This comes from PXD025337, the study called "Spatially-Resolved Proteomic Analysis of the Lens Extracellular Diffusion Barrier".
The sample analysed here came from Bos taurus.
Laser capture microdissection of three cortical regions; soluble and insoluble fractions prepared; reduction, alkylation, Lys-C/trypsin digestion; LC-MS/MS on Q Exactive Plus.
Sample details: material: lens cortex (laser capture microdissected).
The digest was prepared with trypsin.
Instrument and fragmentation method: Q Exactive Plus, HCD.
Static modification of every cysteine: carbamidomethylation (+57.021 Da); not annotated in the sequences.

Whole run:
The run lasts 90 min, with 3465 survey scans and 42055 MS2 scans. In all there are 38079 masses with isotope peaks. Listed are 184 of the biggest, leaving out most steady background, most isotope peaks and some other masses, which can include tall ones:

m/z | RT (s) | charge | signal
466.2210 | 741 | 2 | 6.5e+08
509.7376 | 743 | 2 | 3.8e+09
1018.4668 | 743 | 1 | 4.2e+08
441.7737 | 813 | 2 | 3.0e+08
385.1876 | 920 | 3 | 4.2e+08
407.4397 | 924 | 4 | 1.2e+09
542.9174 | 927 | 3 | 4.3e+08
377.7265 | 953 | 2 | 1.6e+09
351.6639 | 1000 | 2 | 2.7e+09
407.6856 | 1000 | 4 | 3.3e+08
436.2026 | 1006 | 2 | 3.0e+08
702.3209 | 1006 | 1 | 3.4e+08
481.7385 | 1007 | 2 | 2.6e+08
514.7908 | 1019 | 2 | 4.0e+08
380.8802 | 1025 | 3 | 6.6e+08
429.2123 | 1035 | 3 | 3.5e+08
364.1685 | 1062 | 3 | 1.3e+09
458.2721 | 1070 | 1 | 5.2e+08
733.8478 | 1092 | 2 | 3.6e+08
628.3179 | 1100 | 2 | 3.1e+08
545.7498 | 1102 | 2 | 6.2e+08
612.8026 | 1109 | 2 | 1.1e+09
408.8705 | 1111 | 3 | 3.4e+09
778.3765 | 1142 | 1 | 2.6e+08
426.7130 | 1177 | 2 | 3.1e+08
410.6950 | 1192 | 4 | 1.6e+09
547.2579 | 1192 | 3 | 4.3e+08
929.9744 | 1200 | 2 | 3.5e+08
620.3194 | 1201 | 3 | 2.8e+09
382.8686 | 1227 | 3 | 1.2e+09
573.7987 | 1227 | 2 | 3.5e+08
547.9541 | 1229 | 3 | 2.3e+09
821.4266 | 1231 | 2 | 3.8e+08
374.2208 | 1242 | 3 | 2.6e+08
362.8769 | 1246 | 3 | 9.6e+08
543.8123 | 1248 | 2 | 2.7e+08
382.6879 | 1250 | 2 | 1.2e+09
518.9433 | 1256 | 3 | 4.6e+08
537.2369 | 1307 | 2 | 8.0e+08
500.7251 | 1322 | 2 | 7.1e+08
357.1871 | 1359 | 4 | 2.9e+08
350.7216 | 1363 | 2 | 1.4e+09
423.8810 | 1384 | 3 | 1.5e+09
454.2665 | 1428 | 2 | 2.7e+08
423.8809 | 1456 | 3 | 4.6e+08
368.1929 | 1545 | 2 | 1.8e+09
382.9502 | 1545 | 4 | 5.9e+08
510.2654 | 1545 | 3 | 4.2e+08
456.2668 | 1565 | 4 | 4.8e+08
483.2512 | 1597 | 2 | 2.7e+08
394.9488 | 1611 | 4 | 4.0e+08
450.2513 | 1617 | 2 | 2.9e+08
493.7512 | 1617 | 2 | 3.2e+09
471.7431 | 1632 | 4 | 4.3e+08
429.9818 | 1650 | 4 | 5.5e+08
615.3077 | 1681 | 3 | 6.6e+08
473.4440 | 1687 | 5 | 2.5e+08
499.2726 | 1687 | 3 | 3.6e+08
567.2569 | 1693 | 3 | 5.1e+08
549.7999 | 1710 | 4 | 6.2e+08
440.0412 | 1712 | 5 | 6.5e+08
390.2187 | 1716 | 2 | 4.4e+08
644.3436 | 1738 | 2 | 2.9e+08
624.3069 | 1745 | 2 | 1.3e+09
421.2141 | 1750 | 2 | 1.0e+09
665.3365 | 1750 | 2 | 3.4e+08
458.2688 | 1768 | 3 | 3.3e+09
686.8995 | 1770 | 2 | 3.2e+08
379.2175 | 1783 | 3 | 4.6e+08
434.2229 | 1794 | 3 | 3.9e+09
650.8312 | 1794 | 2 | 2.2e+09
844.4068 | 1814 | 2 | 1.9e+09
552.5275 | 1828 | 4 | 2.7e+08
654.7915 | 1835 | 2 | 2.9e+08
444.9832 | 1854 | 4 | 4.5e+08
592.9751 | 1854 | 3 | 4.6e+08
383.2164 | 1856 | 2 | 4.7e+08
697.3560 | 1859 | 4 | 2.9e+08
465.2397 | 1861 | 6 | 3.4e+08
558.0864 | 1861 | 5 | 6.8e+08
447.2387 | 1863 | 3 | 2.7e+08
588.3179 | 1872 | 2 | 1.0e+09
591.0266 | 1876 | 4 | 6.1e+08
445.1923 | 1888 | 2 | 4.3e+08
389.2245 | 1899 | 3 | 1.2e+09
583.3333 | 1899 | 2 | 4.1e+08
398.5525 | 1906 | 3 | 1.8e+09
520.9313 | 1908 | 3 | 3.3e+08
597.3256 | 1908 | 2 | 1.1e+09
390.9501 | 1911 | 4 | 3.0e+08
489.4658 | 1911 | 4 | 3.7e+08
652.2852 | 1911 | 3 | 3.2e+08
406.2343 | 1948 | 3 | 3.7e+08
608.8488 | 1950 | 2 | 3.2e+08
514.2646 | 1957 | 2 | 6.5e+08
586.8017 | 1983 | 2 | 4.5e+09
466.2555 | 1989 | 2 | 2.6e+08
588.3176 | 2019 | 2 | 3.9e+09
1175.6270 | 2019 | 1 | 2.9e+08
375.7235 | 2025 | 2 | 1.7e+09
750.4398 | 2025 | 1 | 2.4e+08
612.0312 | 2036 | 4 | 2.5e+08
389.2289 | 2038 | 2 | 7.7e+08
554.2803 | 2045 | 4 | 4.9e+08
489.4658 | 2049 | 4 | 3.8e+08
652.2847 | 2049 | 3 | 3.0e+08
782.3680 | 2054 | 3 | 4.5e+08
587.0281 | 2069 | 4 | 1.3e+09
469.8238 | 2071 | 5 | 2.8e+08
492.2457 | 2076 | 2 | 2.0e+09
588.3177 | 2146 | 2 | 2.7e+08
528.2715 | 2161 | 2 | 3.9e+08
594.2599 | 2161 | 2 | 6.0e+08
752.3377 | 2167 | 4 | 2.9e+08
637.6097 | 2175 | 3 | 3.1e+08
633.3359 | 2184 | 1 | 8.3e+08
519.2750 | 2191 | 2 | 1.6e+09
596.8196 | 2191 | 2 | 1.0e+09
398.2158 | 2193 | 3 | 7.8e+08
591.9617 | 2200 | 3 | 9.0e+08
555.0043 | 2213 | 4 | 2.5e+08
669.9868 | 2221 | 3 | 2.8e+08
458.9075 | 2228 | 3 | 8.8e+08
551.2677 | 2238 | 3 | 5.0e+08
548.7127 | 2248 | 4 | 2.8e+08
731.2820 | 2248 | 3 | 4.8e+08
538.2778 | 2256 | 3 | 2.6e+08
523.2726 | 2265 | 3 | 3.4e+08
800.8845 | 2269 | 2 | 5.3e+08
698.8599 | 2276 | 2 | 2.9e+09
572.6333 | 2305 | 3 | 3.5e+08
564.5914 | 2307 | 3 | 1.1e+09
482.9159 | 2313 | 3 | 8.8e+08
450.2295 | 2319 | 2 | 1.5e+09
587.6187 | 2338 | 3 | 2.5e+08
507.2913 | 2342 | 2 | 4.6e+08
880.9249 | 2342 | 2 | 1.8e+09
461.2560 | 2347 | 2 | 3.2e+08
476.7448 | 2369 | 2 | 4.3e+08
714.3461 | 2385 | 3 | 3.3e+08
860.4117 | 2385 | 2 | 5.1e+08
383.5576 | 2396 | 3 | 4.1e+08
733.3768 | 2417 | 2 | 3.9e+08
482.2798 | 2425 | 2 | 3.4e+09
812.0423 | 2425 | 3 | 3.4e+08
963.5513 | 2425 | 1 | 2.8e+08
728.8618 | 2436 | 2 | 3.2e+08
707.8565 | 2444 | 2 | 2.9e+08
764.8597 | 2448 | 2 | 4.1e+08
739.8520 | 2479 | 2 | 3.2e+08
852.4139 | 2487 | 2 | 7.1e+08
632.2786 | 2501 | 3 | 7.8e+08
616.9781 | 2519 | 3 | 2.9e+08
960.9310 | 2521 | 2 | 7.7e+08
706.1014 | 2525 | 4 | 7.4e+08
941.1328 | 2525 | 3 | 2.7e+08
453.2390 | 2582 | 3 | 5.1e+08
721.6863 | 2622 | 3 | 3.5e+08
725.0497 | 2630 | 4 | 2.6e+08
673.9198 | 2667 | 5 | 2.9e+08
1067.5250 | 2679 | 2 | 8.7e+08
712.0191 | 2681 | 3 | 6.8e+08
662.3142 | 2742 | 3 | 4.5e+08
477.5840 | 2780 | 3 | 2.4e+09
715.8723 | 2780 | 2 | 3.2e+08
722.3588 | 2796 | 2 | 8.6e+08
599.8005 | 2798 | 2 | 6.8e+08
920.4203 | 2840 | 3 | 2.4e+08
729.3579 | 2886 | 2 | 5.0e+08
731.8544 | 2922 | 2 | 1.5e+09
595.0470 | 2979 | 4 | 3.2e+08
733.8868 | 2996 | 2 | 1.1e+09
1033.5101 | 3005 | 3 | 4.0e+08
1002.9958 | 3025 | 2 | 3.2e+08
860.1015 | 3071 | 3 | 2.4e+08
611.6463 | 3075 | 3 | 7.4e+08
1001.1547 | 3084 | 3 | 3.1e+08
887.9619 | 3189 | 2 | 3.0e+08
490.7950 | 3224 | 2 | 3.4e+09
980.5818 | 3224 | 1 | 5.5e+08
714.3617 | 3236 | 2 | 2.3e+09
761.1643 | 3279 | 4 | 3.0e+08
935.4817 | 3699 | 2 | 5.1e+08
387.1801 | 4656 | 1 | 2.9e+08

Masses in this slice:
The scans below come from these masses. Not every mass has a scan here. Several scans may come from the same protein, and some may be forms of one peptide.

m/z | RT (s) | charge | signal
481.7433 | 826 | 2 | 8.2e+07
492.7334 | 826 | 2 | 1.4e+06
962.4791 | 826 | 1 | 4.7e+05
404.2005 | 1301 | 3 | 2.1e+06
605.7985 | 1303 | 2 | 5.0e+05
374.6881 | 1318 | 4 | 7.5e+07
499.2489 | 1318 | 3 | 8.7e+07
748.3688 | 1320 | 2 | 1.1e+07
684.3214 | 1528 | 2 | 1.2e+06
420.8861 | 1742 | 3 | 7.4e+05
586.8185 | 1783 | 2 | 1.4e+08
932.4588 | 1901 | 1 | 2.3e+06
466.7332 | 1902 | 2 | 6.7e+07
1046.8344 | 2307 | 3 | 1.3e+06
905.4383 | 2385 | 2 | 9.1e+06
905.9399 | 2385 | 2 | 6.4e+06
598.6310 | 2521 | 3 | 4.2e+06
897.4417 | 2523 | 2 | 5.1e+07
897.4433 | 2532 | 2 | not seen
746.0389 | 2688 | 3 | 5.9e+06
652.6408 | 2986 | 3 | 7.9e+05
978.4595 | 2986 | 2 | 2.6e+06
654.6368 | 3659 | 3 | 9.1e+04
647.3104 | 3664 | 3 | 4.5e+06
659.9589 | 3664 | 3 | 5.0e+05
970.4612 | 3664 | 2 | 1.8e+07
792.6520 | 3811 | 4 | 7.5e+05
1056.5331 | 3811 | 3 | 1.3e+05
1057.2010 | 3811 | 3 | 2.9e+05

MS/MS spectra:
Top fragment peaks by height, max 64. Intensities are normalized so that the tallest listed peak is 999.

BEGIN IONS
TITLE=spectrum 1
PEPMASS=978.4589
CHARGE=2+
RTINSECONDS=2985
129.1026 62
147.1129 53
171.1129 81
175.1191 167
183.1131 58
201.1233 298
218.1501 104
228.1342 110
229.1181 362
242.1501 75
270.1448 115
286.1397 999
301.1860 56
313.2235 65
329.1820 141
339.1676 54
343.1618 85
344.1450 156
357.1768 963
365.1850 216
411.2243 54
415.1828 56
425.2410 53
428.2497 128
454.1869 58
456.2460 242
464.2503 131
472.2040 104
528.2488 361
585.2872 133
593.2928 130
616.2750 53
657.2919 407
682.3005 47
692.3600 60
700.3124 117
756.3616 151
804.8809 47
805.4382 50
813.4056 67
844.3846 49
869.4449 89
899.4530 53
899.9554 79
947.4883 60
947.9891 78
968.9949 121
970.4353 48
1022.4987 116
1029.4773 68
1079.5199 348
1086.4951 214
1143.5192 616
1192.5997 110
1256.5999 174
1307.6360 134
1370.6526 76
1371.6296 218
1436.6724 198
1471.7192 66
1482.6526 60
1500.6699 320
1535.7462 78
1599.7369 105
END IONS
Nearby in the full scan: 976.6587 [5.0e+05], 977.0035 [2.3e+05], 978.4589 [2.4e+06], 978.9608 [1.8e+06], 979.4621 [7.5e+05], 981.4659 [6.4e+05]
Top hit: DLGAVEDLGGCLVEYM[Oxidation]AK - 99%
Fragment assignments:
- y1, 147.1129
- y2, 218.1501
- y3, 365.1850
- y4, 528.2488
- y5, 657.2919
- y6, 756.3616
- y7, 869.4449
- y8, 1029.4773
- y9, 1086.4951
- y10, 1143.5192
- y11, 1256.5999
- y12, 1371.6296
- y13, 1500.6699
- y14, 1599.7369
- b2, 229.1181
- b3, 286.1397
- b4, 357.1768
- b5, 456.2460
- b6, 585.2872
- b7, 700.3124
- b8, 813.4056
- y1-18, 129.1026
- y3-64, 301.1860
- y4-64, 464.2503
- y5-64, 593.2928
- y6-64, 692.3600
- y9-64, 1022.4987
- y10-64, 1079.5199
- y11-64, 1192.5997
- y12-64, 1307.6360
- y13-64, 1436.6724
- y13-18, 1482.6526
- y14-64, 1535.7462
- b4-18, 339.1676
- b7-18, 682.3005
- a2, 201.1233
- a4, 329.1820
- a5, 428.2497
- LG internal, 171.1129
- GAV internal, 228.1342
- LGA internal, 242.1501
- DLGG internal, 343.1618
- VED internal, 344.1450
- AVED internal, 415.1828

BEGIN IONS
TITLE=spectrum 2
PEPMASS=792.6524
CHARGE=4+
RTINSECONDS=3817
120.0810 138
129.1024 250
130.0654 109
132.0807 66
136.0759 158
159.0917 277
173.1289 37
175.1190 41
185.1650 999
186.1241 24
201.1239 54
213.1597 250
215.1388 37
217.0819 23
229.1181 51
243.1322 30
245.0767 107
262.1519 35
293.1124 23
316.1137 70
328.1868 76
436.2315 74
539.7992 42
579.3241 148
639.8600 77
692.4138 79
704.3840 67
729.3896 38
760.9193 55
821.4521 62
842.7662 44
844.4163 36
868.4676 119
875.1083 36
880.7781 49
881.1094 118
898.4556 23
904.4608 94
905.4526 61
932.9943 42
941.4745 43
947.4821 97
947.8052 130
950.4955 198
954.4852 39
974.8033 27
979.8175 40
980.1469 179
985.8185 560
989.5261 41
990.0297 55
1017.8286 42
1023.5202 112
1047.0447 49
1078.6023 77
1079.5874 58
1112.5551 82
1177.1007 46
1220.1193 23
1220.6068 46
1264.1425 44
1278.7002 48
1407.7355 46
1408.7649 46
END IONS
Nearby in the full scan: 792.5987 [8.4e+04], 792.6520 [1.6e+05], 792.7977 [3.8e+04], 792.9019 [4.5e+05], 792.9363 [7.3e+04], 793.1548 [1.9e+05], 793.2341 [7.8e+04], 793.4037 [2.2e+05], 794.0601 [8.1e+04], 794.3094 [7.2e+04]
Top hit: VIDEANSSKMDLESQIESLKEELGFLSR - 99%
Fragment assignments:
- y1, 175.1190
- y2, 262.1519
- y5, 579.3241
- y6, 692.4138
- y7, 821.4521
- y8, 950.4955
- y9, 1078.6023
- y9(2+), 539.7992
- y11, 1278.7002
- y11(2+), 639.8600
- y12, 1407.7355
- y12(2+), 704.3840
- y13(2+), 760.9193
- y15(2+), 868.4676
- y16(2+), 932.9943
- y17(2+), 989.5261
- y18(2+), 1047.0447
- y19(2+), 1112.5551
- y21(2+), 1220.1193
- y22(3+), 842.7662
- y23(3+), 880.7781
- y24(3+), 904.4608
- y25(3+), 947.4821
- y26(3+), 985.8185
- y27(3+), 1023.5202
- b2, 213.1597
- b3, 328.1868
- a2, 185.1650
- SL-28 internal, 173.1289
- SL internal, 201.1239
- LE-28 internal, 215.1388
- ES internal, 217.0819
- ID internal, 229.1181
- LE internal, 243.1322
- DE internal, 245.0767
- DEA internal, 316.1137
- imm(F), 120.0810
- y23(3+) 13C, 881.1094
- y17(2+) 13C, 990.0297

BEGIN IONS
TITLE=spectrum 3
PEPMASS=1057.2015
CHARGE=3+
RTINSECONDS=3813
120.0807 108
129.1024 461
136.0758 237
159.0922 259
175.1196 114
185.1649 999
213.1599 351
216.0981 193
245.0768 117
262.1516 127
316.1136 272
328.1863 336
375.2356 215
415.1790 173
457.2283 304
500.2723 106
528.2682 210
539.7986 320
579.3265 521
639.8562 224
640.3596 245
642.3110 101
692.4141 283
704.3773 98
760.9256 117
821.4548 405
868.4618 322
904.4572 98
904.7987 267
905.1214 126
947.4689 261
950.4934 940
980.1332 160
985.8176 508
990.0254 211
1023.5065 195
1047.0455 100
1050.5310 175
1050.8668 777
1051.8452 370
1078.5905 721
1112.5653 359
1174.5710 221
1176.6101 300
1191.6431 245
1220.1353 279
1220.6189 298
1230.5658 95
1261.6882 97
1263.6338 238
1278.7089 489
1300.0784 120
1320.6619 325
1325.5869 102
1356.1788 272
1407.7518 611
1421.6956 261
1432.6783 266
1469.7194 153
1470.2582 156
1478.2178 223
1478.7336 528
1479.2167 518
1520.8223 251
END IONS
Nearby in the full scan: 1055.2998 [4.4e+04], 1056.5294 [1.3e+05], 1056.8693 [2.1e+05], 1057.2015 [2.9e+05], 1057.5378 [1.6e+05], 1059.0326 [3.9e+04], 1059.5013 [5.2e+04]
Top hit: VIDEANSSKMDLESQIESLKEELGFLSR isolated at M+2 - 99%
Fragment assignments:
- y1, 175.1196
- y2, 262.1516
- y3, 375.2356
- y5, 579.3265
- y6, 692.4141
- y7, 821.4548
- y8, 950.4934
- y9, 1078.5905
- y9(2+), 539.7986
- y11, 1278.7089
- y11(2+), 639.8562
- y12, 1407.7518
- y12(2+), 704.3773
- y13, 1520.8223
- y13(2+), 760.9256
- y15(2+), 868.4618
- y18(2+), 1047.0455
- y19(2+), 1112.5653
- y20(2+), 1176.6101
- y21(2+), 1220.1353
- y22(2+), 1263.6338
- y23(2+), 1320.6619
- y24(2+), 1356.1788
- y25(3+), 947.4689
- y26(2+), 1478.2178
- y26(3+), 985.8176
- y27(3+), 1023.5065
- b2, 213.1599
- b3, 328.1863
- b4, 457.2283
- b5, 528.2682
- b6, 642.3110
- b13, 1432.6783
- y11-17, 1261.6882
- y26-17(2+), 1469.7194
- a2, 185.1649
- a5, 500.2723
- prec-18(3+), 1050.5310
- prec-17(3+), 1050.8668
- SQ internal, 216.0981
- DE internal, 245.0768
- DEA internal, 316.1136
- imm(F), 120.0807
- y11(2+) 13C, 640.3596

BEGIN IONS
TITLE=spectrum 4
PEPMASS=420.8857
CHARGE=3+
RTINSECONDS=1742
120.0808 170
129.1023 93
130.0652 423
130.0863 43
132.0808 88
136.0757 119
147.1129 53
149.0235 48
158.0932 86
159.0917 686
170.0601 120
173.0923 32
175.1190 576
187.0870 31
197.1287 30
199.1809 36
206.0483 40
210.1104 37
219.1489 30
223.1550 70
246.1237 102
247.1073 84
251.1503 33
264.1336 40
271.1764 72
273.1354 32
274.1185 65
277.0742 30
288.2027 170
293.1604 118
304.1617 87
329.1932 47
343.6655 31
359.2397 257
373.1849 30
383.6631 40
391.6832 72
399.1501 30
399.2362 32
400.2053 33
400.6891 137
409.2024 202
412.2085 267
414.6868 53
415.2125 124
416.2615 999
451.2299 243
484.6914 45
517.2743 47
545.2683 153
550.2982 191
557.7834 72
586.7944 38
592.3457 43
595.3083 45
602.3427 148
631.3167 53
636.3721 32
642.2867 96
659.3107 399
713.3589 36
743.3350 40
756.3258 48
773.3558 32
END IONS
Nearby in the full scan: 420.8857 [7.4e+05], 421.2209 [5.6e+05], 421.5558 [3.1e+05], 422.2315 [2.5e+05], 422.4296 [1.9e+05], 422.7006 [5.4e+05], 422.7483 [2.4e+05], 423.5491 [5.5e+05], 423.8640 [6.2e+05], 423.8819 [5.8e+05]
Top hit: ATRSENWGALR - 99%
Fragment assignments:
- y1, 175.1190
- y2, 288.2027
- y3, 359.2397
- y4, 416.2615
- y5, 602.3427
- y10(2+), 595.3083
- b2, 173.0923
- b3, 329.1932
- b5, 545.2683
- b5(2+), 273.1354
- b6, 659.3107
- y1-17, 158.0932
- y2-17, 271.1764
- y4-17, 399.2362
- y5-17(2+), 293.1604
- y10-17(2+), 586.7944
- b5-18(2+), 264.1336
- b6-17, 642.2867
- b7-17(2+), 414.6868
- a5, 517.2743
- a6, 631.3167
- prec-17(3+), 415.2125
- RSE internal, 373.1849
- imm(W), 159.0917

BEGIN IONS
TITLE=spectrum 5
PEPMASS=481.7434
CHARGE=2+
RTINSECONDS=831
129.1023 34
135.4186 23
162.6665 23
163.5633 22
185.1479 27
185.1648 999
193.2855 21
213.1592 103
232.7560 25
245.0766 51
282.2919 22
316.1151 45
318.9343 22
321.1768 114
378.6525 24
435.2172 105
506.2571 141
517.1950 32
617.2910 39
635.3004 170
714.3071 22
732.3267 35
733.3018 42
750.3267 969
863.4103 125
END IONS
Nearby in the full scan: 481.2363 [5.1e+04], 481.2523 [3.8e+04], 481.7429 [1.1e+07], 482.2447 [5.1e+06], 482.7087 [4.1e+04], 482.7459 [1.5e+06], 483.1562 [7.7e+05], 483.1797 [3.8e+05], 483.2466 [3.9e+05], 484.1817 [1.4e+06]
Top hit: VIDEANSSK - 99%
Fragment assignments:
- y3, 321.1768
- y4, 435.2172
- y5, 506.2571
- y6, 635.3004
- y7, 750.3267
- y8, 863.4103
- b2, 213.1592
- y1-18, 129.1023
- y6-18, 617.2910
- y7-17, 733.3018
- a2, 185.1648
- DE internal, 245.0766
- DEA internal, 316.1151

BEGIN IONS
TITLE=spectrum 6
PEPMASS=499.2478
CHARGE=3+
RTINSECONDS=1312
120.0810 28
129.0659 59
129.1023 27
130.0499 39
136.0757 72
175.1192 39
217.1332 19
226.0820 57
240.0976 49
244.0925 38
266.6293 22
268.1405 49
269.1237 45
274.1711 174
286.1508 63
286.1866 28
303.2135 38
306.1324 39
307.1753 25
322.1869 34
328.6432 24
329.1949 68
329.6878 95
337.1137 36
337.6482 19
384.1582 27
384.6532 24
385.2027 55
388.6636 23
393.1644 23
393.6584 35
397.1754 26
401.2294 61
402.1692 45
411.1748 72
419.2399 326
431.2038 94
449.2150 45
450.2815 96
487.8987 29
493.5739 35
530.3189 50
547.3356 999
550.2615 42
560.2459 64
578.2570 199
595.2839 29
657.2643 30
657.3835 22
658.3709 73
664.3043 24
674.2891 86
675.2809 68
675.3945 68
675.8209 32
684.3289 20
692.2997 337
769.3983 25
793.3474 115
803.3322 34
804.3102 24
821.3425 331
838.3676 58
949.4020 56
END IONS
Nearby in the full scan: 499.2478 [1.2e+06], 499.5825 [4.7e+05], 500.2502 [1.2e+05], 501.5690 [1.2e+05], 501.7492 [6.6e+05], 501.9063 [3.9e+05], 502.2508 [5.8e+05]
Top hit: ERYENEQPFRK - 99%
Fragment assignments:
- y2, 303.2135
- y3, 450.2815
- y4, 547.3356
- y4(2+), 274.1711
- y5, 675.3945
- b2, 286.1508
- b3, 449.2150
- b4, 578.2570
- b5, 692.2997
- b6, 821.3425
- b6(2+), 411.1748
- b7, 949.4020
- y1-18, 129.1023
- y2-17, 286.1866
- y3-17(2+), 217.1332
- y5-17, 658.3709
- y5-17(2+), 329.6878
- b2-18, 268.1405
- b2-17, 269.1237
- b3-18, 431.2038
- b4-18, 560.2459
- b5-18, 674.2891
- b5-18(2+), 337.6482
- b6-18, 803.3322
- b6-17, 804.3102
- b6-18(2+), 402.1692
- a4, 550.2615
- a5, 664.3043
- a6, 793.3474
- prec-17(3+), 493.5739
- EN-18 internal, 226.0820
- EN internal, 244.0925
- PFR internal, 401.2294
- imm(F), 120.0810
- imm(Y), 136.0757

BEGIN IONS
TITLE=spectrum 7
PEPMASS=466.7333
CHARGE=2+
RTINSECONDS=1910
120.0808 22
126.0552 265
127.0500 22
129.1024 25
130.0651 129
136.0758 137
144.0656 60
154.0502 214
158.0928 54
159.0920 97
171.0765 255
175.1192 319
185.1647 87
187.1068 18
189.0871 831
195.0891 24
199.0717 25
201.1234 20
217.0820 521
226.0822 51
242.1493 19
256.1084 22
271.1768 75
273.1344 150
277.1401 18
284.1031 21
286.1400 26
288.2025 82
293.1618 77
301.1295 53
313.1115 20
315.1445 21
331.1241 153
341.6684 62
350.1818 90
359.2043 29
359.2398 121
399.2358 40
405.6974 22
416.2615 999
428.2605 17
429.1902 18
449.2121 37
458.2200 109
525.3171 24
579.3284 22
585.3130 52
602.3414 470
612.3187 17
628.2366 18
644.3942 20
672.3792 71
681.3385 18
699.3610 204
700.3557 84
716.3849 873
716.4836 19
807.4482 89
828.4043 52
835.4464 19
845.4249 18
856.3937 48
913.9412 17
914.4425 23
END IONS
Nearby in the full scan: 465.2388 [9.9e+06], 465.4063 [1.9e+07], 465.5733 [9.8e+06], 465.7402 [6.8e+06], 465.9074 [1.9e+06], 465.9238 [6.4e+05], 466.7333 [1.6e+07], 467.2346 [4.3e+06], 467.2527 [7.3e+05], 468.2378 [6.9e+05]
Compared with scan 4, this peptide measures about 328.18 Da lighter. The peaks in common include that scan's y1, y2, y3, y4 and y5. Shifted by that mass: scan 4's b5 to 217.0820 (b2 here), b6 to 331.1241 (b3 here).
Top hit: SENWGALR - 99%
Fragment assignments:
- y1, 175.1192
- y2, 288.2025
- y3, 359.2398
- y4, 416.2615
- y5, 602.3414
- y6, 716.3849
- y7, 845.4249
- b2, 217.0820
- b3, 331.1241
- y1-17, 158.0928
- y2-17, 271.1768
- y4-17, 399.2358
- y5-17, 585.3130
- y5-17(2+), 293.1618
- y6-17, 699.3610
- y6-17(2+), 350.1818
- y7-17, 828.4043
- b2-18, 199.0717
- b3-18, 313.1115
- b6-17, 628.2366
- a2, 189.0871
- prec-17(2+), 458.2200
- GAL internal, 242.1493
- NW-28 internal, 273.1344
- NW internal, 301.1295
- WGA internal, 315.1445
- NWGA internal, 429.1902
- imm(W), 159.0920

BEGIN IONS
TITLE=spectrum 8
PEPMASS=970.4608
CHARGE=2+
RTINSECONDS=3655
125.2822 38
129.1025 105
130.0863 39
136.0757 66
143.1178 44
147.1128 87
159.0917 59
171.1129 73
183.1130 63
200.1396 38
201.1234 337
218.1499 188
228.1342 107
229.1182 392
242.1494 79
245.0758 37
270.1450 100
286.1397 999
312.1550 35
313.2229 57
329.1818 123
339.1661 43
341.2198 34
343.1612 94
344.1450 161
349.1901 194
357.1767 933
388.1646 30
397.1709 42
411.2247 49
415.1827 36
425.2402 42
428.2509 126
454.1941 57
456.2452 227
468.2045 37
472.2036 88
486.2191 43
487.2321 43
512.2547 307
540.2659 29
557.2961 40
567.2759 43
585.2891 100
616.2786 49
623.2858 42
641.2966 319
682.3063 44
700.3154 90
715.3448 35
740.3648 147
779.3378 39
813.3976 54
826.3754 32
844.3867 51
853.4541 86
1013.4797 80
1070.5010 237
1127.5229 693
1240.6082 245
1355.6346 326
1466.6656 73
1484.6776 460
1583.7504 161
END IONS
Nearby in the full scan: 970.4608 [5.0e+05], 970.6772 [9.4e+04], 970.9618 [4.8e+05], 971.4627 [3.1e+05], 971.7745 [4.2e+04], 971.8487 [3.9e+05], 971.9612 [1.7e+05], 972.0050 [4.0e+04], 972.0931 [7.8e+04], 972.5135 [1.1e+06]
Compared with scan 1, this peptide measures about 16.00 Da lighter. Recurring here: scan 1's b3, b4, b5, b6, b7, b8, y1 and y2. Shifted by that mass: scan 1's y3 to 349.1901, y4 to 512.2547, y5 to 641.2966, y6 to 740.3648, y7 to 853.4541.
Top hit: DLGAVEDLGGCLVEYMAK - 99%
Fragment assignments:
- y1, 147.1128
- y2, 218.1499
- y3, 349.1901
- y4, 512.2547
- y5, 641.2966
- y6, 740.3648
- y7, 853.4541
- y8, 1013.4797
- y9, 1070.5010
- y10, 1127.5229
- y11, 1240.6082
- y12, 1355.6346
- y13, 1484.6776
- y14, 1583.7504
- b2, 229.1182
- b3, 286.1397
- b4, 357.1767
- b5, 456.2452
- b6, 585.2891
- b7, 700.3154
- b8, 813.3976
- y1-18, 129.1025
- y1-17, 130.0863
- y2-18, 200.1396
- y5-18, 623.2858
- y13-18, 1466.6656
- b4-18, 339.1661
- b6-18, 567.2759
- b7-18, 682.3063
- a2, 201.1234
- a4, 329.1818
- a5, 428.2509
- a6, 557.2961
- LG-28 internal, 143.1178
- LG internal, 171.1129
- GAV internal, 228.1342
- LGA internal, 242.1494
- ED internal, 245.0758
- LGAV internal, 341.2198
- DLGG internal, 343.1612
- VED internal, 344.1450
- LGGC internal, 388.1646
- AVED internal, 415.1827
- imm(Y), 136.0757

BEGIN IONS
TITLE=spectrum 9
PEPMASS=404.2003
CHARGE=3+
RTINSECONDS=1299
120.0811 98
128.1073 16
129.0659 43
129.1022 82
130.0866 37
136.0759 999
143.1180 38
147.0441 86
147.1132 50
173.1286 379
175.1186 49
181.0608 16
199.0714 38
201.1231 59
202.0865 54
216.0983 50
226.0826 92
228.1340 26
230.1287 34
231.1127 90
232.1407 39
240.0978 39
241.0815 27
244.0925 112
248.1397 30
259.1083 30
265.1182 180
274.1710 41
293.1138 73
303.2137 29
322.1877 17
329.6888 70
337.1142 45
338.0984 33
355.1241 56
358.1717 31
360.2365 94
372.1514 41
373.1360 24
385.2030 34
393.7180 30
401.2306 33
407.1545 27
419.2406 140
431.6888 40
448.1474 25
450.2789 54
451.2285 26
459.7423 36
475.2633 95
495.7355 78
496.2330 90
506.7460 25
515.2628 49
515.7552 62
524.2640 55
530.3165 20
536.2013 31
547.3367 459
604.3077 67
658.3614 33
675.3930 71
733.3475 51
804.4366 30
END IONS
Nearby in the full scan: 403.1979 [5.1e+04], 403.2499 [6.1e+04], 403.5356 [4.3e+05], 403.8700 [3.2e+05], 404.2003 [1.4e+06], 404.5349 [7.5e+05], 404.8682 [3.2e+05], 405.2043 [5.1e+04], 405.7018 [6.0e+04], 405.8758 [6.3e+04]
Compared with scan 6, this peptide measures about 285.14 Da lighter. Recurring here: that scan's y2, y3, y4, y4(2+) and y5. Moved by the same mass: scan 6's b4 to 293.1138 (b2 here), b5 to 407.1545 (b3 here), b6 to 536.2013 (b4 here).
Top hit: YENEQPFRK - 99%
Fragment assignments:
- y1, 147.1132
- y2, 303.2137
- y3, 450.2789
- y4, 547.3367
- y4(2+), 274.1710
- y5, 675.3930
- y6, 804.4366
- y7(2+), 459.7423
- y8(2+), 524.2640
- b2, 293.1138
- b3, 407.1545
- b4, 536.2013
- y1-18, 129.1022
- y1-17, 130.0866
- y5-17, 658.3614
- y5-17(2+), 329.6888
- y6-18(2+), 393.7180
- y7-17(2+), 451.2285
- y8-18(2+), 515.2628
- y8-17(2+), 515.7552
- a2, 265.1182
- EN-28 internal, 216.0983
- EN-18 internal, 226.0826
- EN internal, 244.0925
- ENE-18 internal, 355.1241
- NEQ internal, 372.1514
- ENE internal, 373.1360
- PFR internal, 401.2306
- imm(F), 120.0811
- imm(Y), 136.0759

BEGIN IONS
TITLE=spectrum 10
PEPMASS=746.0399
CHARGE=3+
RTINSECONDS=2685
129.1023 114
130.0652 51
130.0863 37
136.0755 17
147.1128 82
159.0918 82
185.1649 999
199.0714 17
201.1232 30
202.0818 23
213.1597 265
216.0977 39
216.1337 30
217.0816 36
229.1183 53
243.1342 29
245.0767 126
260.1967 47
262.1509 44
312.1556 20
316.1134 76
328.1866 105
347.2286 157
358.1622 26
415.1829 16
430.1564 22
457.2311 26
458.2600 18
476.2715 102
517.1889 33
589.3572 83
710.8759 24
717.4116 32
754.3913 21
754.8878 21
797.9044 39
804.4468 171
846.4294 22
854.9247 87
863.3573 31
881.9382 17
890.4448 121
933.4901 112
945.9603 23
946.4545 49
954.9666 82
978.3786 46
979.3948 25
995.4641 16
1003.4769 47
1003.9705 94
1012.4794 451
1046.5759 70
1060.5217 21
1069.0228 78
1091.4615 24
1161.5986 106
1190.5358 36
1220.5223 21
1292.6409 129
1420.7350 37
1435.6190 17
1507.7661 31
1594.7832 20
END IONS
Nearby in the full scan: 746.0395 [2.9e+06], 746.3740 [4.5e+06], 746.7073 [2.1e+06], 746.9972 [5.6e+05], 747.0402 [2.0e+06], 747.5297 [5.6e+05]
Compared with scan 2, the neutral mass is about 931.48 Da lighter. Shared peaks include scan 2's b2 and b3. Moved by the same mass, divided by the ion's charge: scan 2's y21(2+) to 754.3913 (y13(2+) here).
Top hit: VIDEANSSKMDLESQIESLK - 99%
Fragment assignments:
- y1, 147.1128
- y2, 260.1967
- y3, 347.2286
- y4, 476.2715
- y5, 589.3572
- y6, 717.4116
- y7, 804.4468
- y8, 933.4901
- y9, 1046.5759
- y10, 1161.5986
- y11, 1292.6409
- y12, 1420.7350
- y12(2+), 710.8759
- y13, 1507.7661
- y13(2+), 754.3913
- y14(2+), 797.9044
- y15(2+), 854.9247
- y16(2+), 890.4448
- y17(2+), 954.9666
- y18(2+), 1012.4794
- y19(2+), 1069.0228
- b2, 213.1597
- b3, 328.1866
- b4, 457.2311
- b11, 1190.5358
- y1-18, 129.1023
- y1-17, 130.0863
- y4-18, 458.2600
- y16-17(2+), 881.9382
- y17-18(2+), 945.9603
- y17-17(2+), 946.4545
- y18-18(2+), 1003.4769
- y18-17(2+), 1003.9705
- a2, 185.1649
- ES-18 internal, 199.0714
- SL internal, 201.1232
- NS internal, 202.0818
- SQ internal, 216.0977
- SK internal, 216.1337
- ES internal, 217.0816
- ID internal, 229.1183
- LE internal, 243.1342
- DE internal, 245.0767
- DEA internal, 316.1134
- IDE internal, 358.1622
- DEAN internal, 430.1564
- y13(2+) 13C, 754.8878

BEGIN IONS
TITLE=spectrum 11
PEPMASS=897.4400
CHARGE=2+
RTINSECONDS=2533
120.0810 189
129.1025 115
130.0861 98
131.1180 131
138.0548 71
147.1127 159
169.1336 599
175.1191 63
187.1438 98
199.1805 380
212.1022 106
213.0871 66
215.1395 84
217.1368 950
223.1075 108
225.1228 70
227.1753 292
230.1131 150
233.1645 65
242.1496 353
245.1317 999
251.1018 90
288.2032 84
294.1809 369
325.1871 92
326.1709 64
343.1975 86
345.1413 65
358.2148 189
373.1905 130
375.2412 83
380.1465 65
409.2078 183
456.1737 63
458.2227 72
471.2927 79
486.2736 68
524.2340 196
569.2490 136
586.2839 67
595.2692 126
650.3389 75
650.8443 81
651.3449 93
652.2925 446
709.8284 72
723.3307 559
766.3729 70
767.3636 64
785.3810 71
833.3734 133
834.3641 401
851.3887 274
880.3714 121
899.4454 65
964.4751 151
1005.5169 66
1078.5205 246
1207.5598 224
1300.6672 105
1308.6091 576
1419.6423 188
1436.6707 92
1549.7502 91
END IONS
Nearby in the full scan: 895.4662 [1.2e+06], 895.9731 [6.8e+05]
Top hit: LMLQTENIQAGADDFK - 99%
Fragment assignments:
- y1, 147.1127
- y2, 294.1809
- y3, 409.2078
- y4, 524.2340
- y5, 595.2692
- y6, 652.2925
- y7, 723.3307
- y8, 851.3887
- y9, 964.4751
- y10, 1078.5205
- y11, 1207.5598
- y12, 1308.6091
- y13, 1436.6707
- y14, 1549.7502
- b2, 245.1317
- b3, 358.2148
- b4, 486.2736
- y1-18, 129.1025
- y1-17, 130.0861
- y8-18, 833.3734
- y8-17, 834.3641
- y13-17, 1419.6423
- y13-18(2+), 709.8284
- y14-18(2+), 766.3729
- a2, 217.1368
- QT-18 internal, 212.1022
- QT internal, 230.1131
- LQ internal, 242.1496
- LQT-18 internal, 325.1871
- LQT internal, 343.1975
- TEN internal, 345.1413
- MLQ internal, 373.1905
- TENI internal, 458.2227
- imm(F), 120.0810

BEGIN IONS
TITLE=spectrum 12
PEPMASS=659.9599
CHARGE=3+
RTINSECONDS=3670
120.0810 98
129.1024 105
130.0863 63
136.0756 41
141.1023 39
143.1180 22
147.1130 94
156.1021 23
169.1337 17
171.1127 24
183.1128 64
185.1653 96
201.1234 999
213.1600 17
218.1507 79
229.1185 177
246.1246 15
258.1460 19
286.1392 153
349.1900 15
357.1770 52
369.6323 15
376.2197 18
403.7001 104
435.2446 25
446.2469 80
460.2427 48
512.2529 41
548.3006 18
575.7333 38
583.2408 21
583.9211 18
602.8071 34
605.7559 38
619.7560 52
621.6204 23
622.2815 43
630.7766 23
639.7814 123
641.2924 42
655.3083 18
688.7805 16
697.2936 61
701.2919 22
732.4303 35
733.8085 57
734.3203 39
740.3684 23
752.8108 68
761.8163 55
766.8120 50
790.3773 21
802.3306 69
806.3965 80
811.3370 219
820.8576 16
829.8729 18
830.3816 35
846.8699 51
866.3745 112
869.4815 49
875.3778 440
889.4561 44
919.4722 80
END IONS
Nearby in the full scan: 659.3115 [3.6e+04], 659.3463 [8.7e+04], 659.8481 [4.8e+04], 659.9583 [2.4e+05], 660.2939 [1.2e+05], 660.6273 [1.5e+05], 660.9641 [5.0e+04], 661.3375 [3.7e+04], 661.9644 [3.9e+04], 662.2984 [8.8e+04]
Top hit: unknown

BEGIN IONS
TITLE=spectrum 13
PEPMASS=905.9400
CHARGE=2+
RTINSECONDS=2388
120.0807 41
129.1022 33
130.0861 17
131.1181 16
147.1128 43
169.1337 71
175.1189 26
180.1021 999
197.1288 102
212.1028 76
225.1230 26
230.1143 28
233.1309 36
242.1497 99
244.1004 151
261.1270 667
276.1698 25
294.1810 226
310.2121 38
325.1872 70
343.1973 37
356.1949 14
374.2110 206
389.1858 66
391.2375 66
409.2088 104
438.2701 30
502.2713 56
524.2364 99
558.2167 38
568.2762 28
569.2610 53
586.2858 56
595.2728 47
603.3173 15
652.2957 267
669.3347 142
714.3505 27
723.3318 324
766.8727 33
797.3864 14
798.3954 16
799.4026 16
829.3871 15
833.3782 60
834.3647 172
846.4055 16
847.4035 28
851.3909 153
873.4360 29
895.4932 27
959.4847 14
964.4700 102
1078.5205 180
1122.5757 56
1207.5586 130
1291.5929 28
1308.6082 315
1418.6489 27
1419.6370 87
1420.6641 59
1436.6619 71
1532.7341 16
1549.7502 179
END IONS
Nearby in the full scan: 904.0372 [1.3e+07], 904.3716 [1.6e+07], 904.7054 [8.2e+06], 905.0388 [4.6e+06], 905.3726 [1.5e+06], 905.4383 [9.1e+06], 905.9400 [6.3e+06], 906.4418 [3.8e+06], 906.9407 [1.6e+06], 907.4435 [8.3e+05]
Top hit: LM[Oxidation]LQTENIQAGADDFK isolated at M+1 - 99%
Fragment assignments:
- y1, 147.1128
- y2, 294.1810
- y3, 409.2088
- y4, 524.2364
- y5, 595.2728
- y6, 652.2957
- y7, 723.3318
- y8, 851.3909
- y9, 964.4700
- y10, 1078.5205
- y11, 1207.5586
- y12, 1308.6082
- y13, 1436.6619
- y14, 1549.7502
- b2, 261.1270
- b3, 374.2110
- b4, 502.2713
- b5, 603.3173
- b7, 846.4055
- b8, 959.4847
- y1-18, 129.1022
- y1-17, 130.0861
- y2-18, 276.1698
- y8-18, 833.3782
- y8-17, 834.3647
- y12-17, 1291.5929
- y13-18, 1418.6489
- y13-17, 1419.6370
- y14-17, 1532.7341
- y14-17(2+), 766.8727
- b2-64, 197.1288
- b3-64, 310.2121
- b4-64, 438.2701
- b5-17, 586.2858
- b6-18, 714.3505
- b8-64, 895.4932
- a2, 233.1309
- prec-64(2+), 873.4360
- QT-18 internal, 212.1028
- QT internal, 230.1143
- LQ internal, 242.1497
- LQT-18 internal, 325.1872
- LQT internal, 343.1973
- NIQ internal, 356.1949
- M[Oxidation]LQ internal, 389.1858
- imm(F), 120.0807
- b7 13C, 847.4035

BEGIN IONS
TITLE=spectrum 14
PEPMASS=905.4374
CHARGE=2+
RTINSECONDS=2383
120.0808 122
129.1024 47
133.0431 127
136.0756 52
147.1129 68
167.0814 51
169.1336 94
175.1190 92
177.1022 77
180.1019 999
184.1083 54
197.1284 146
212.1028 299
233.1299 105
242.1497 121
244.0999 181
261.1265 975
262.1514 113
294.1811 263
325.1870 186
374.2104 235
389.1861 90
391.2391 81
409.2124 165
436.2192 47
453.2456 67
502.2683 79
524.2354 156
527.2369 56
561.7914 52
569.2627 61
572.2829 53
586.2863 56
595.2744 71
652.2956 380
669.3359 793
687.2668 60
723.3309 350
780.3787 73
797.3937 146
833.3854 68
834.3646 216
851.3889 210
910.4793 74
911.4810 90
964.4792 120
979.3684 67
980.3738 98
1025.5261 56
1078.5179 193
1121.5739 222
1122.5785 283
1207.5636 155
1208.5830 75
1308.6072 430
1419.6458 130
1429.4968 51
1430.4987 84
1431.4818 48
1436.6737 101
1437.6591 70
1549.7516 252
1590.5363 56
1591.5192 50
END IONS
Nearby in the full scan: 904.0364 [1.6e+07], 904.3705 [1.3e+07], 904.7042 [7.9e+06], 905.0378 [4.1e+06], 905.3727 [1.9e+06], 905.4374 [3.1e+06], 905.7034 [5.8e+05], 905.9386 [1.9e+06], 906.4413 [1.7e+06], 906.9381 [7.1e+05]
Compared with scan 11, this peptide measures about 15.99 Da heavier. Recurring here: that scan's y7, y8, y9, y10, y11, y12, y13 and y14. Shifted by that mass: that scan's b2 to 261.1265, b3 to 374.2104, b4 to 502.2683.
Top hit: LM[Oxidation]LQTENIQAGADDFK - 99%
Fragment assignments:
- y1, 147.1129
- y2, 294.1811
- y3, 409.2124
- y4, 524.2354
- y5, 595.2744
- y6, 652.2956
- y7, 723.3309
- y8, 851.3889
- y9, 964.4792
- y10, 1078.5179
- y11, 1207.5636
- y12, 1308.6072
- y13, 1436.6737
- y14, 1549.7516
- b2, 261.1265
- b3, 374.2104
- b4, 502.2683
- y1-18, 129.1024
- y8-18, 833.3854
- y8-17, 834.3646
- y13-17, 1419.6458
- b2-64, 197.1284
- b5-17, 586.2863
- a2, 233.1299
- LQ internal, 242.1497
- M[Oxidation]LQ internal, 389.1861
- imm(F), 120.0808

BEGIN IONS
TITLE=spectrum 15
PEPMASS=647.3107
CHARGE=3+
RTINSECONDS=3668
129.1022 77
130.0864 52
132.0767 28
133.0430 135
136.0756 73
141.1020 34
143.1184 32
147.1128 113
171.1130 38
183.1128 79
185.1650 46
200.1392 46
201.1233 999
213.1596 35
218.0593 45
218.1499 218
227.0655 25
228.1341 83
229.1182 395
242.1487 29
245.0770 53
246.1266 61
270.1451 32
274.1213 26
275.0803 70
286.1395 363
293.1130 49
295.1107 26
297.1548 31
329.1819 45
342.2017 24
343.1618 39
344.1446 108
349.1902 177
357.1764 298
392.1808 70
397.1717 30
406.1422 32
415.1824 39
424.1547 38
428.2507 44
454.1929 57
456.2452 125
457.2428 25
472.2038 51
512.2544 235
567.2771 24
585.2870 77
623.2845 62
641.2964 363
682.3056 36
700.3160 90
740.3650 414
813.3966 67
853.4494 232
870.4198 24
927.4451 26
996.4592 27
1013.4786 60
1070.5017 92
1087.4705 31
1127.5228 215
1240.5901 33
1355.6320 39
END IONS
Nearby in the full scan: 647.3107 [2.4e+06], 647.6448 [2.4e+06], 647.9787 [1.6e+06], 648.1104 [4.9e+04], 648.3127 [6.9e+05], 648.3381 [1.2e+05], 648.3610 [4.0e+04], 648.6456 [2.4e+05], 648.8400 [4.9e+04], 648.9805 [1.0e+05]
Same neutral mass as scan 8, at another charge and at about the same time. Shared peaks include scan 8's y4, y5, y6, y7, y8, y9, y10 and y12.
Top hit: DLGAVEDLGGCLVEYMAK - 99%
Fragment assignments:
- y1, 147.1128
- y2, 218.1499
- y3, 349.1902
- y4, 512.2544
- y5, 641.2964
- y6, 740.3650
- y7, 853.4494
- y8, 1013.4786
- y9, 1070.5017
- y10, 1127.5228
- y12, 1355.6320
- b2, 229.1182
- b3, 286.1395
- b4, 357.1764
- b5, 456.2452
- b6, 585.2870
- b7, 700.3160
- b8, 813.3966
- b9, 870.4198
- b10, 927.4451
- b11, 1087.4705
- y1-18, 129.1022
- y1-17, 130.0864
- y2-18, 200.1392
- y5-18, 623.2845
- y8-17, 996.4592
- b6-18, 567.2771
- b7-18, 682.3056
- a2, 201.1233
- a4, 329.1819
- a5, 428.2507
- LG-28 internal, 143.1184
- LG internal, 171.1130
- LV-28 internal, 185.1650
- LV internal, 213.1596
- GC internal, 218.0593
- ED-18 internal, 227.0655
- GAV internal, 228.1341
- LGA internal, 242.1487
- ED internal, 245.0770
- CL-28 internal, 246.1266
- CL internal, 274.1213
- GGC internal, 275.0803
- EY internal, 293.1130
- YM internal, 295.1107
- LVE internal, 342.2017
- DLGG internal, 343.1618
- VED internal, 344.1446
- VEY internal, 392.1808
- EYM-18 internal, 406.1422
- AVED internal, 415.1824
- EYM internal, 424.1547
- imm(C(cam)), 133.0430
- imm(Y), 136.0756

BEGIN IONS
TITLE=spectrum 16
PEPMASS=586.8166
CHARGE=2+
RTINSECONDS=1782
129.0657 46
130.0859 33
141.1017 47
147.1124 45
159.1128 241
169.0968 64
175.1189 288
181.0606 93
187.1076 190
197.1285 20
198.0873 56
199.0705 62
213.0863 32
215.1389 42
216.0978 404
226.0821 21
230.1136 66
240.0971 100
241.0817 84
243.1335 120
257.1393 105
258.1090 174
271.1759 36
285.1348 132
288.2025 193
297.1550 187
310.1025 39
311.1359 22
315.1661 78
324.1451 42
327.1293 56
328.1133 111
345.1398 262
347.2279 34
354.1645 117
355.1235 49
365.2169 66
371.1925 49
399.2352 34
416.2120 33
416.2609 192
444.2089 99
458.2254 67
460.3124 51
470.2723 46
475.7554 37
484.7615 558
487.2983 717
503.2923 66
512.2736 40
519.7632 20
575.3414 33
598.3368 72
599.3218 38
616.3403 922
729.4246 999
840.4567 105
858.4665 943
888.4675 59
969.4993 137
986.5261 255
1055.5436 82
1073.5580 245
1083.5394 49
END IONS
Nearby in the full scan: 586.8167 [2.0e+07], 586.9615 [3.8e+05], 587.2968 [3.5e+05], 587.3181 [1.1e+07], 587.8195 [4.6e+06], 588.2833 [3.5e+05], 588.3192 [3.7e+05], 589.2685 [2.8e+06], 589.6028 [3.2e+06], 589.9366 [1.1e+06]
Top hit: VSQELEAQLR - 99%
Fragment assignments:
- y1, 175.1189
- y2, 288.2025
- y3, 416.2609
- y4, 487.2983
- y5, 616.3403
- y6, 729.4246
- y6(2+), 365.2169
- y7, 858.4665
- y8, 986.5261
- y9, 1073.5580
- b2, 187.1076
- b3, 315.1661
- b4, 444.2089
- y2-17, 271.1759
- y3-17, 399.2352
- y4-17, 470.2723
- y7-18, 840.4567
- y8-17, 969.4993
- y8-18(2+), 484.7615
- y9-18, 1055.5436
- b2-18, 169.0968
- b3-18, 297.1550
- a2, 159.1128
- a4, 416.2120
- SQ-18 internal, 198.0873
- EL-28 internal, 215.1389
- SQ internal, 216.0978
- QE-28 internal, 230.1136
- QE-18 internal, 240.0971
- EL internal, 243.1335
- QE internal, 258.1090
- SQE-18 internal, 327.1293
- SQE internal, 345.1398
- QEL internal, 371.1925
- SQEL internal, 458.2254

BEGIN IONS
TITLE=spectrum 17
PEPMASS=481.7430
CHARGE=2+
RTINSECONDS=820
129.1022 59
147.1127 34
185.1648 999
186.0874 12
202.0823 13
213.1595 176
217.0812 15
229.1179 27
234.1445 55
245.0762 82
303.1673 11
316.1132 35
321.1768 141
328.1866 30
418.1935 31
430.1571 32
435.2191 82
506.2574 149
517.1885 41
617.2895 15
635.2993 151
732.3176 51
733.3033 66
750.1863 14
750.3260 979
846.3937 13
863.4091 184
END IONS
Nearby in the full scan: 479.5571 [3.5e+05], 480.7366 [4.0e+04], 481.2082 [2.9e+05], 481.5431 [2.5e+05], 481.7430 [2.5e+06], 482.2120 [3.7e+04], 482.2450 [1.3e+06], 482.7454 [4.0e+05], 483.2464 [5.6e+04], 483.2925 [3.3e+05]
Same precursor as scan 5 and at about the same time. The peaks in common include scan 5's b2, y3, y4, y5, y6, y7 and y8.
Top hit: VIDEANSSK - 99%
Fragment assignments:
- y1, 147.1127
- y2, 234.1445
- y3, 321.1768
- y4, 435.2191
- y5, 506.2574
- y6, 635.2993
- y7, 750.3260
- y8, 863.4091
- b2, 213.1595
- b3, 328.1866
- y1-18, 129.1022
- y3-18, 303.1673
- y4-17, 418.1935
- y6-18, 617.2895
- y7-18, 732.3176
- y7-17, 733.3033
- a2, 185.1648
- AN internal, 186.0874
- NS internal, 202.0823
- DE-28 internal, 217.0812
- ID internal, 229.1179
- DE internal, 245.0762
- DEA internal, 316.1132
- DEAN internal, 430.1571

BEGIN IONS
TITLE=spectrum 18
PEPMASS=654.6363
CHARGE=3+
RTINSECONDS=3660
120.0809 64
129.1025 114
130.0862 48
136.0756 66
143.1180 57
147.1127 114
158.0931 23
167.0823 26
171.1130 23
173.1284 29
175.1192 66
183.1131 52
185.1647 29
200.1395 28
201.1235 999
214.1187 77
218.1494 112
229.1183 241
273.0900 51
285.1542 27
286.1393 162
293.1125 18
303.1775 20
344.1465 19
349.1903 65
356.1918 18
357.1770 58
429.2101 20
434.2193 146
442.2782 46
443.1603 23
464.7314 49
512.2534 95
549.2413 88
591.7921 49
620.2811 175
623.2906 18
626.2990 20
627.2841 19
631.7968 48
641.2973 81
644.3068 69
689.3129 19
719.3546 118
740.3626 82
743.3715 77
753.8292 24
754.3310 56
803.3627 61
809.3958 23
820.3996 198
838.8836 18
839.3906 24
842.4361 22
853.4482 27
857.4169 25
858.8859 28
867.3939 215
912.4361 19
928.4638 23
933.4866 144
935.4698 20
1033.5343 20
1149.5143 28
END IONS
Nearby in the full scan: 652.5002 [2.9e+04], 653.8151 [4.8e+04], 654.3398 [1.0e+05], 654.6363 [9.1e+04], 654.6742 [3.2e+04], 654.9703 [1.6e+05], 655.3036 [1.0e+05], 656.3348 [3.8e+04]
Top hit: no peptide assigned

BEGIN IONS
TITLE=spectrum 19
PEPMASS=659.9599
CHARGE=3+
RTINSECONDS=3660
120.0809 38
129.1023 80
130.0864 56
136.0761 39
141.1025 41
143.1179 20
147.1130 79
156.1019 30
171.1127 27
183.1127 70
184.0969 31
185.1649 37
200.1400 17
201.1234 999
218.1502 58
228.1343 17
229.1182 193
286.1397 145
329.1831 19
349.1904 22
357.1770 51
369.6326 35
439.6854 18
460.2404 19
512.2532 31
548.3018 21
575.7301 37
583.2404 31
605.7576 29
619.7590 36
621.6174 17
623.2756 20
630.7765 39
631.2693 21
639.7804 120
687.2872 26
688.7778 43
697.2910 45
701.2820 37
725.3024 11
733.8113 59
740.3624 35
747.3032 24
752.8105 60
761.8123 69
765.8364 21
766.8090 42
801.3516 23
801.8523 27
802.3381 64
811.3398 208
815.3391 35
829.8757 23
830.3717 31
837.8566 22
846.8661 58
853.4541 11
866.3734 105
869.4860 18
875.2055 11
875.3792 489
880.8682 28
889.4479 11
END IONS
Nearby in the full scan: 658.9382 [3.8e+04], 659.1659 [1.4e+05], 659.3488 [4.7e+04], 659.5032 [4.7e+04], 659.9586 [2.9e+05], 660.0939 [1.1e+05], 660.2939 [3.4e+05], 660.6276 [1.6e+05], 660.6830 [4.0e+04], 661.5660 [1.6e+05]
Top hit: no reliable match

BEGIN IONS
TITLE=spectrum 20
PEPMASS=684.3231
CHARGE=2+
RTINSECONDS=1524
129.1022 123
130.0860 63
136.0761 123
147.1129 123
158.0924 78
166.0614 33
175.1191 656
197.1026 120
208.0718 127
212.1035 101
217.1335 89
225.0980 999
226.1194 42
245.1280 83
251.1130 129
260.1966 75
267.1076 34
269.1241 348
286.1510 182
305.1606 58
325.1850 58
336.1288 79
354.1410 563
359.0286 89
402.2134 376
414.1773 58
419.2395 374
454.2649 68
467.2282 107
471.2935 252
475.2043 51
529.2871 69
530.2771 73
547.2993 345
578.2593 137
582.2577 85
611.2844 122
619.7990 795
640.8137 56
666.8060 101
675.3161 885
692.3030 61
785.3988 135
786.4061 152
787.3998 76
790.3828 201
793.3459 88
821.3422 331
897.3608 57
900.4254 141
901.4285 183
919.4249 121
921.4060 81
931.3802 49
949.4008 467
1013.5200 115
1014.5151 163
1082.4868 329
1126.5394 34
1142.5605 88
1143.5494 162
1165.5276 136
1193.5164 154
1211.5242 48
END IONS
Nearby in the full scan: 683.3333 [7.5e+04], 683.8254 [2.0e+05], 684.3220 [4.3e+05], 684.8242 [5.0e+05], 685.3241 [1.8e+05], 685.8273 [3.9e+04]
Relative to scan 6, this peptide measures about 128.09 Da lighter. Shared peaks include that scan's b2, b4, b5, b6 and b7. Shifted by that mass: that scan's y2 to 175.1191 (y1 here), y4 to 419.2395 (y3 here), y5 to 547.2993 (y4 here).
Top hit: ERYENEQPFR - 99%
Fragment assignments:
- y1, 175.1191
- y3, 419.2395
- y4, 547.2993
- y6, 790.3828
- y7, 919.4249
- y8, 1082.4868
- y9(2+), 619.7990
- b2, 286.1510
- b4, 578.2593
- b5, 692.3030
- b6, 821.3422
- b7, 949.4008
- b7(2+), 475.2043
- b9, 1193.5164
- y1-17, 158.0924
- y2-17, 305.1606
- y3-17, 402.2134
- y4-18, 529.2871
- y4-17, 530.2771
- y9-17(2+), 611.2844
- b2-17, 269.1241
- a6, 793.3459
- a7, 921.4060
- a9, 1165.5276
- prec-18(2+), 675.3161
- PF-28 internal, 217.1335
- QP internal, 226.1194
- PF internal, 245.1280
- imm(Y), 136.0761

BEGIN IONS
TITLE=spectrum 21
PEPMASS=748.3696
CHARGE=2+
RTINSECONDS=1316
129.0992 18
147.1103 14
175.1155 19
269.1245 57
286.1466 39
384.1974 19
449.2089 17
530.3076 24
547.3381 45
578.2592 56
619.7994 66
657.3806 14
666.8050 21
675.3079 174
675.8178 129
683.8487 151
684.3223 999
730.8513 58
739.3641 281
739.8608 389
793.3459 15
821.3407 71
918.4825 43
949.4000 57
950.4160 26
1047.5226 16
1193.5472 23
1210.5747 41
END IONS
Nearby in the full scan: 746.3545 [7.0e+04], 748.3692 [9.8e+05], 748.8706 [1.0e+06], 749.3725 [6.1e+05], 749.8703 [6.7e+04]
Same neutral mass as scan 6, in a different charge state and at about the same time. Shared peaks include that scan's b2, b3, b4, b6, b7 and y4.
Top hit: ERYENEQPFRK - 99%
Fragment assignments:
- y1, 147.1103
- y4, 547.3381
- y7, 918.4825
- y8, 1047.5226
- y9, 1210.5747
- y10(2+), 683.8487
- b2, 286.1466
- b3, 449.2089
- b4, 578.2592
- b6, 821.3407
- b7, 949.4000
- b10(2+), 675.3079
- y4-17, 530.3076
- y9-17, 1193.5472
- b2-17, 269.1245
- b10-17(2+), 666.8050
- a6, 793.3459
- prec-18(2+), 739.3641
- prec-17(2+), 739.8608

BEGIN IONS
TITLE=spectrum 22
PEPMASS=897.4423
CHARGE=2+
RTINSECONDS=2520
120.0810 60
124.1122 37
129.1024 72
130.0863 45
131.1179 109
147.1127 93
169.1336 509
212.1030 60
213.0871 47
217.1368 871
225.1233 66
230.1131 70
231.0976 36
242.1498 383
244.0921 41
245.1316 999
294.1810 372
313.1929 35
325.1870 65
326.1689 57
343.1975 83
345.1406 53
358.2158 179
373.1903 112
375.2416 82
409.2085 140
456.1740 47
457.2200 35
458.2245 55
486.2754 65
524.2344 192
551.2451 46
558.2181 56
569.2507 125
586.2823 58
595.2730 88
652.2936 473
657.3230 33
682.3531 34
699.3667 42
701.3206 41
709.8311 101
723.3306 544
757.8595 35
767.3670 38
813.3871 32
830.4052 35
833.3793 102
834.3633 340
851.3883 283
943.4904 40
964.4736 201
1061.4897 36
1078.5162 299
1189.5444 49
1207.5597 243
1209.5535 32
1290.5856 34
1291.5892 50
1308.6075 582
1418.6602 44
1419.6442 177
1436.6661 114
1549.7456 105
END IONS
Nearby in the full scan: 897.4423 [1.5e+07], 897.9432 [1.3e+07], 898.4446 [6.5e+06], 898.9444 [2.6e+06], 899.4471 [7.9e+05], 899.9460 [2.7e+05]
The same precursor as scan 11 and at about the same time. The peaks in common include that scan's y7, y8, y9, y10, y11, y12, y13 and y14.
Top hit: LMLQTENIQAGADDFK - 99%
Fragment assignments:
- y1, 147.1127
- y2, 294.1810
- y3, 409.2085
- y4, 524.2344
- y5, 595.2730
- y6, 652.2936
- y7, 723.3306
- y8, 851.3883
- y9, 964.4736
- y10, 1078.5162
- y11, 1207.5597
- y12, 1308.6075
- y13, 1436.6661
- y14, 1549.7456
- b2, 245.1316
- b3, 358.2158
- b4, 486.2754
- b7, 830.4052
- b8, 943.4904
- y1-18, 129.1024
- y1-17, 130.0863
- y8-18, 833.3793
- y8-17, 834.3633
- y10-17, 1061.4897
- y11-18, 1189.5444
- y12-18, 1290.5856
- y12-17, 1291.5892
- y13-18, 1418.6602
- y13-17, 1419.6442
- y13-18(2+), 709.8311
- b7-17, 813.3871
- a2, 217.1368
- QT-18 internal, 212.1030
- TE-18 internal, 213.0871
- QT internal, 230.1131
- TE internal, 231.0976
- LQ internal, 242.1498
- EN internal, 244.0921
- LQT-18 internal, 325.1870
- LQT internal, 343.1975
- TEN internal, 345.1406
- MLQ internal, 373.1903
- TENI internal, 458.2245
- imm(F), 120.0810

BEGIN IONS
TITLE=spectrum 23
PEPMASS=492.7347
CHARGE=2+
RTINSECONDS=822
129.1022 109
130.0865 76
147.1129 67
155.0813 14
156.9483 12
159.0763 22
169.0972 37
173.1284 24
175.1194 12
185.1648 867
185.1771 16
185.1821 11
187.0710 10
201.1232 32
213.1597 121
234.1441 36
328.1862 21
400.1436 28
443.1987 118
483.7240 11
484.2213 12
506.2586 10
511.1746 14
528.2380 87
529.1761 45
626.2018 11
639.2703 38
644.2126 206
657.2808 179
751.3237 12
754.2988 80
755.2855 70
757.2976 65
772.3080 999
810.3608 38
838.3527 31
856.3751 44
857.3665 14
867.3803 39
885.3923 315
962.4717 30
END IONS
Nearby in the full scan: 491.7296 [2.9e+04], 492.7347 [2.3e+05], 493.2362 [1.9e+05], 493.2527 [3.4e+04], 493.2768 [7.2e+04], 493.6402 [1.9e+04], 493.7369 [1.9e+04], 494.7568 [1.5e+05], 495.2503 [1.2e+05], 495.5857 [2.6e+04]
Against scan 5, this peptide measures about 21.98 Da heavier. Shared peaks include scan 5's b2 and y5. Shifted by that mass: scan 5's y6 to 657.2808, y7 to 772.3080, y8 to 885.3923.
Top hit: VIDEANSSK with a sodium ion in place of a proton (+21.982 Da); the site is not settled - 90%
Fragment assignments:
- y1, 147.1129
- y2, 234.1441
- y5, 506.2586
- y6, 657.2808
- y7, 772.3080
- y8, 885.3923
- y8(2+), 443.1987
- b2, 213.1597
- b3, 328.1862
- b7, 751.3237
- b8, 838.3527
- y1-18, 129.1022
- y1-17, 130.0865
- y6-18, 639.2703
- y7-18, 754.2988
- y7-17, 755.2855
- y8-18, 867.3803
- a2, 185.1648
- a8, 810.3608
- prec-18(2+), 483.7240
- prec-17(2+), 484.2213

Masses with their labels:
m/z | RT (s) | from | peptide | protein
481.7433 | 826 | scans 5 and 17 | VIDEANSSK | BFSP2
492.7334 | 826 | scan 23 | VIDEANSSK with a sodium ion in place of a proton (+21.982 Da) (unlocalised) | BFSP2
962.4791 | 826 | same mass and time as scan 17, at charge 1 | VIDEANSSK | BFSP2
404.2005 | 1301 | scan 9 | YENEQPFRK | BFSP2
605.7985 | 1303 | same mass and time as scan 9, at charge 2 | YENEQPFRK | BFSP2
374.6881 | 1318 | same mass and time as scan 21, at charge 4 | ERYENEQPFRK | BFSP2
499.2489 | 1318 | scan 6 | ERYENEQPFRK | BFSP2
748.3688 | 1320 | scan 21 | ERYENEQPFRK | BFSP2
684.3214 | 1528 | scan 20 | ERYENEQPFR | BFSP2
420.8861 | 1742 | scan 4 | ATRSENWGALR | BFSP2
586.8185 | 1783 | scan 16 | VSQELEAQLR | BFSP2
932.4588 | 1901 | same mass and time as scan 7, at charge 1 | SENWGALR | BFSP2
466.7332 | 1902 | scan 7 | SENWGALR | BFSP2
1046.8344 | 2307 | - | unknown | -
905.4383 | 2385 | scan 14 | LM[Oxidation]LQTENIQAGADDFK | BFSP2
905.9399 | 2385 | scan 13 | LM[Oxidation]LQTENIQAGADDFK isolated at M+1 | BFSP2
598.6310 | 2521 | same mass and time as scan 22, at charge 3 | LMLQTENIQAGADDFK | BFSP2
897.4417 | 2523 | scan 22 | LMLQTENIQAGADDFK | BFSP2
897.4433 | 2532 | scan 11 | LMLQTENIQAGADDFK | BFSP2
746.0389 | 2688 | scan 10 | VIDEANSSKMDLESQIESLK | BFSP2
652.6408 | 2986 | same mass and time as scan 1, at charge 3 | DLGAVEDLGGCLVEYM[Oxidation]AK | BFSP2
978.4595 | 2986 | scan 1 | DLGAVEDLGGCLVEYM[Oxidation]AK | BFSP2
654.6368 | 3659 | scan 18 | unknown | -
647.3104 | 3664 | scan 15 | DLGAVEDLGGCLVEYMAK | BFSP2
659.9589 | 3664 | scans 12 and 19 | unknown | -
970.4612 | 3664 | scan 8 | DLGAVEDLGGCLVEYMAK | BFSP2
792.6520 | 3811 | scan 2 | VIDEANSSKMDLESQIESLKEELGFLSR | BFSP2
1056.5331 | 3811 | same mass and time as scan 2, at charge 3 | VIDEANSSKMDLESQIESLKEELGFLSR | BFSP2
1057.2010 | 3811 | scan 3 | VIDEANSSKMDLESQIESLKEELGFLSR isolated at M+2 | BFSP2

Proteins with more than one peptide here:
- Scans 1, 2, 3, 4, 5, 6, 7, 8, 9, 10, 11, 13, 14, 15, 16, 17, 20, 21, 22 and 23: 11 peptides of Phakinin (BFSP2, Q28177). These scans cover residues 104-121, 128-137, 144-154, 174-200 and 212-239 of its 415 residues.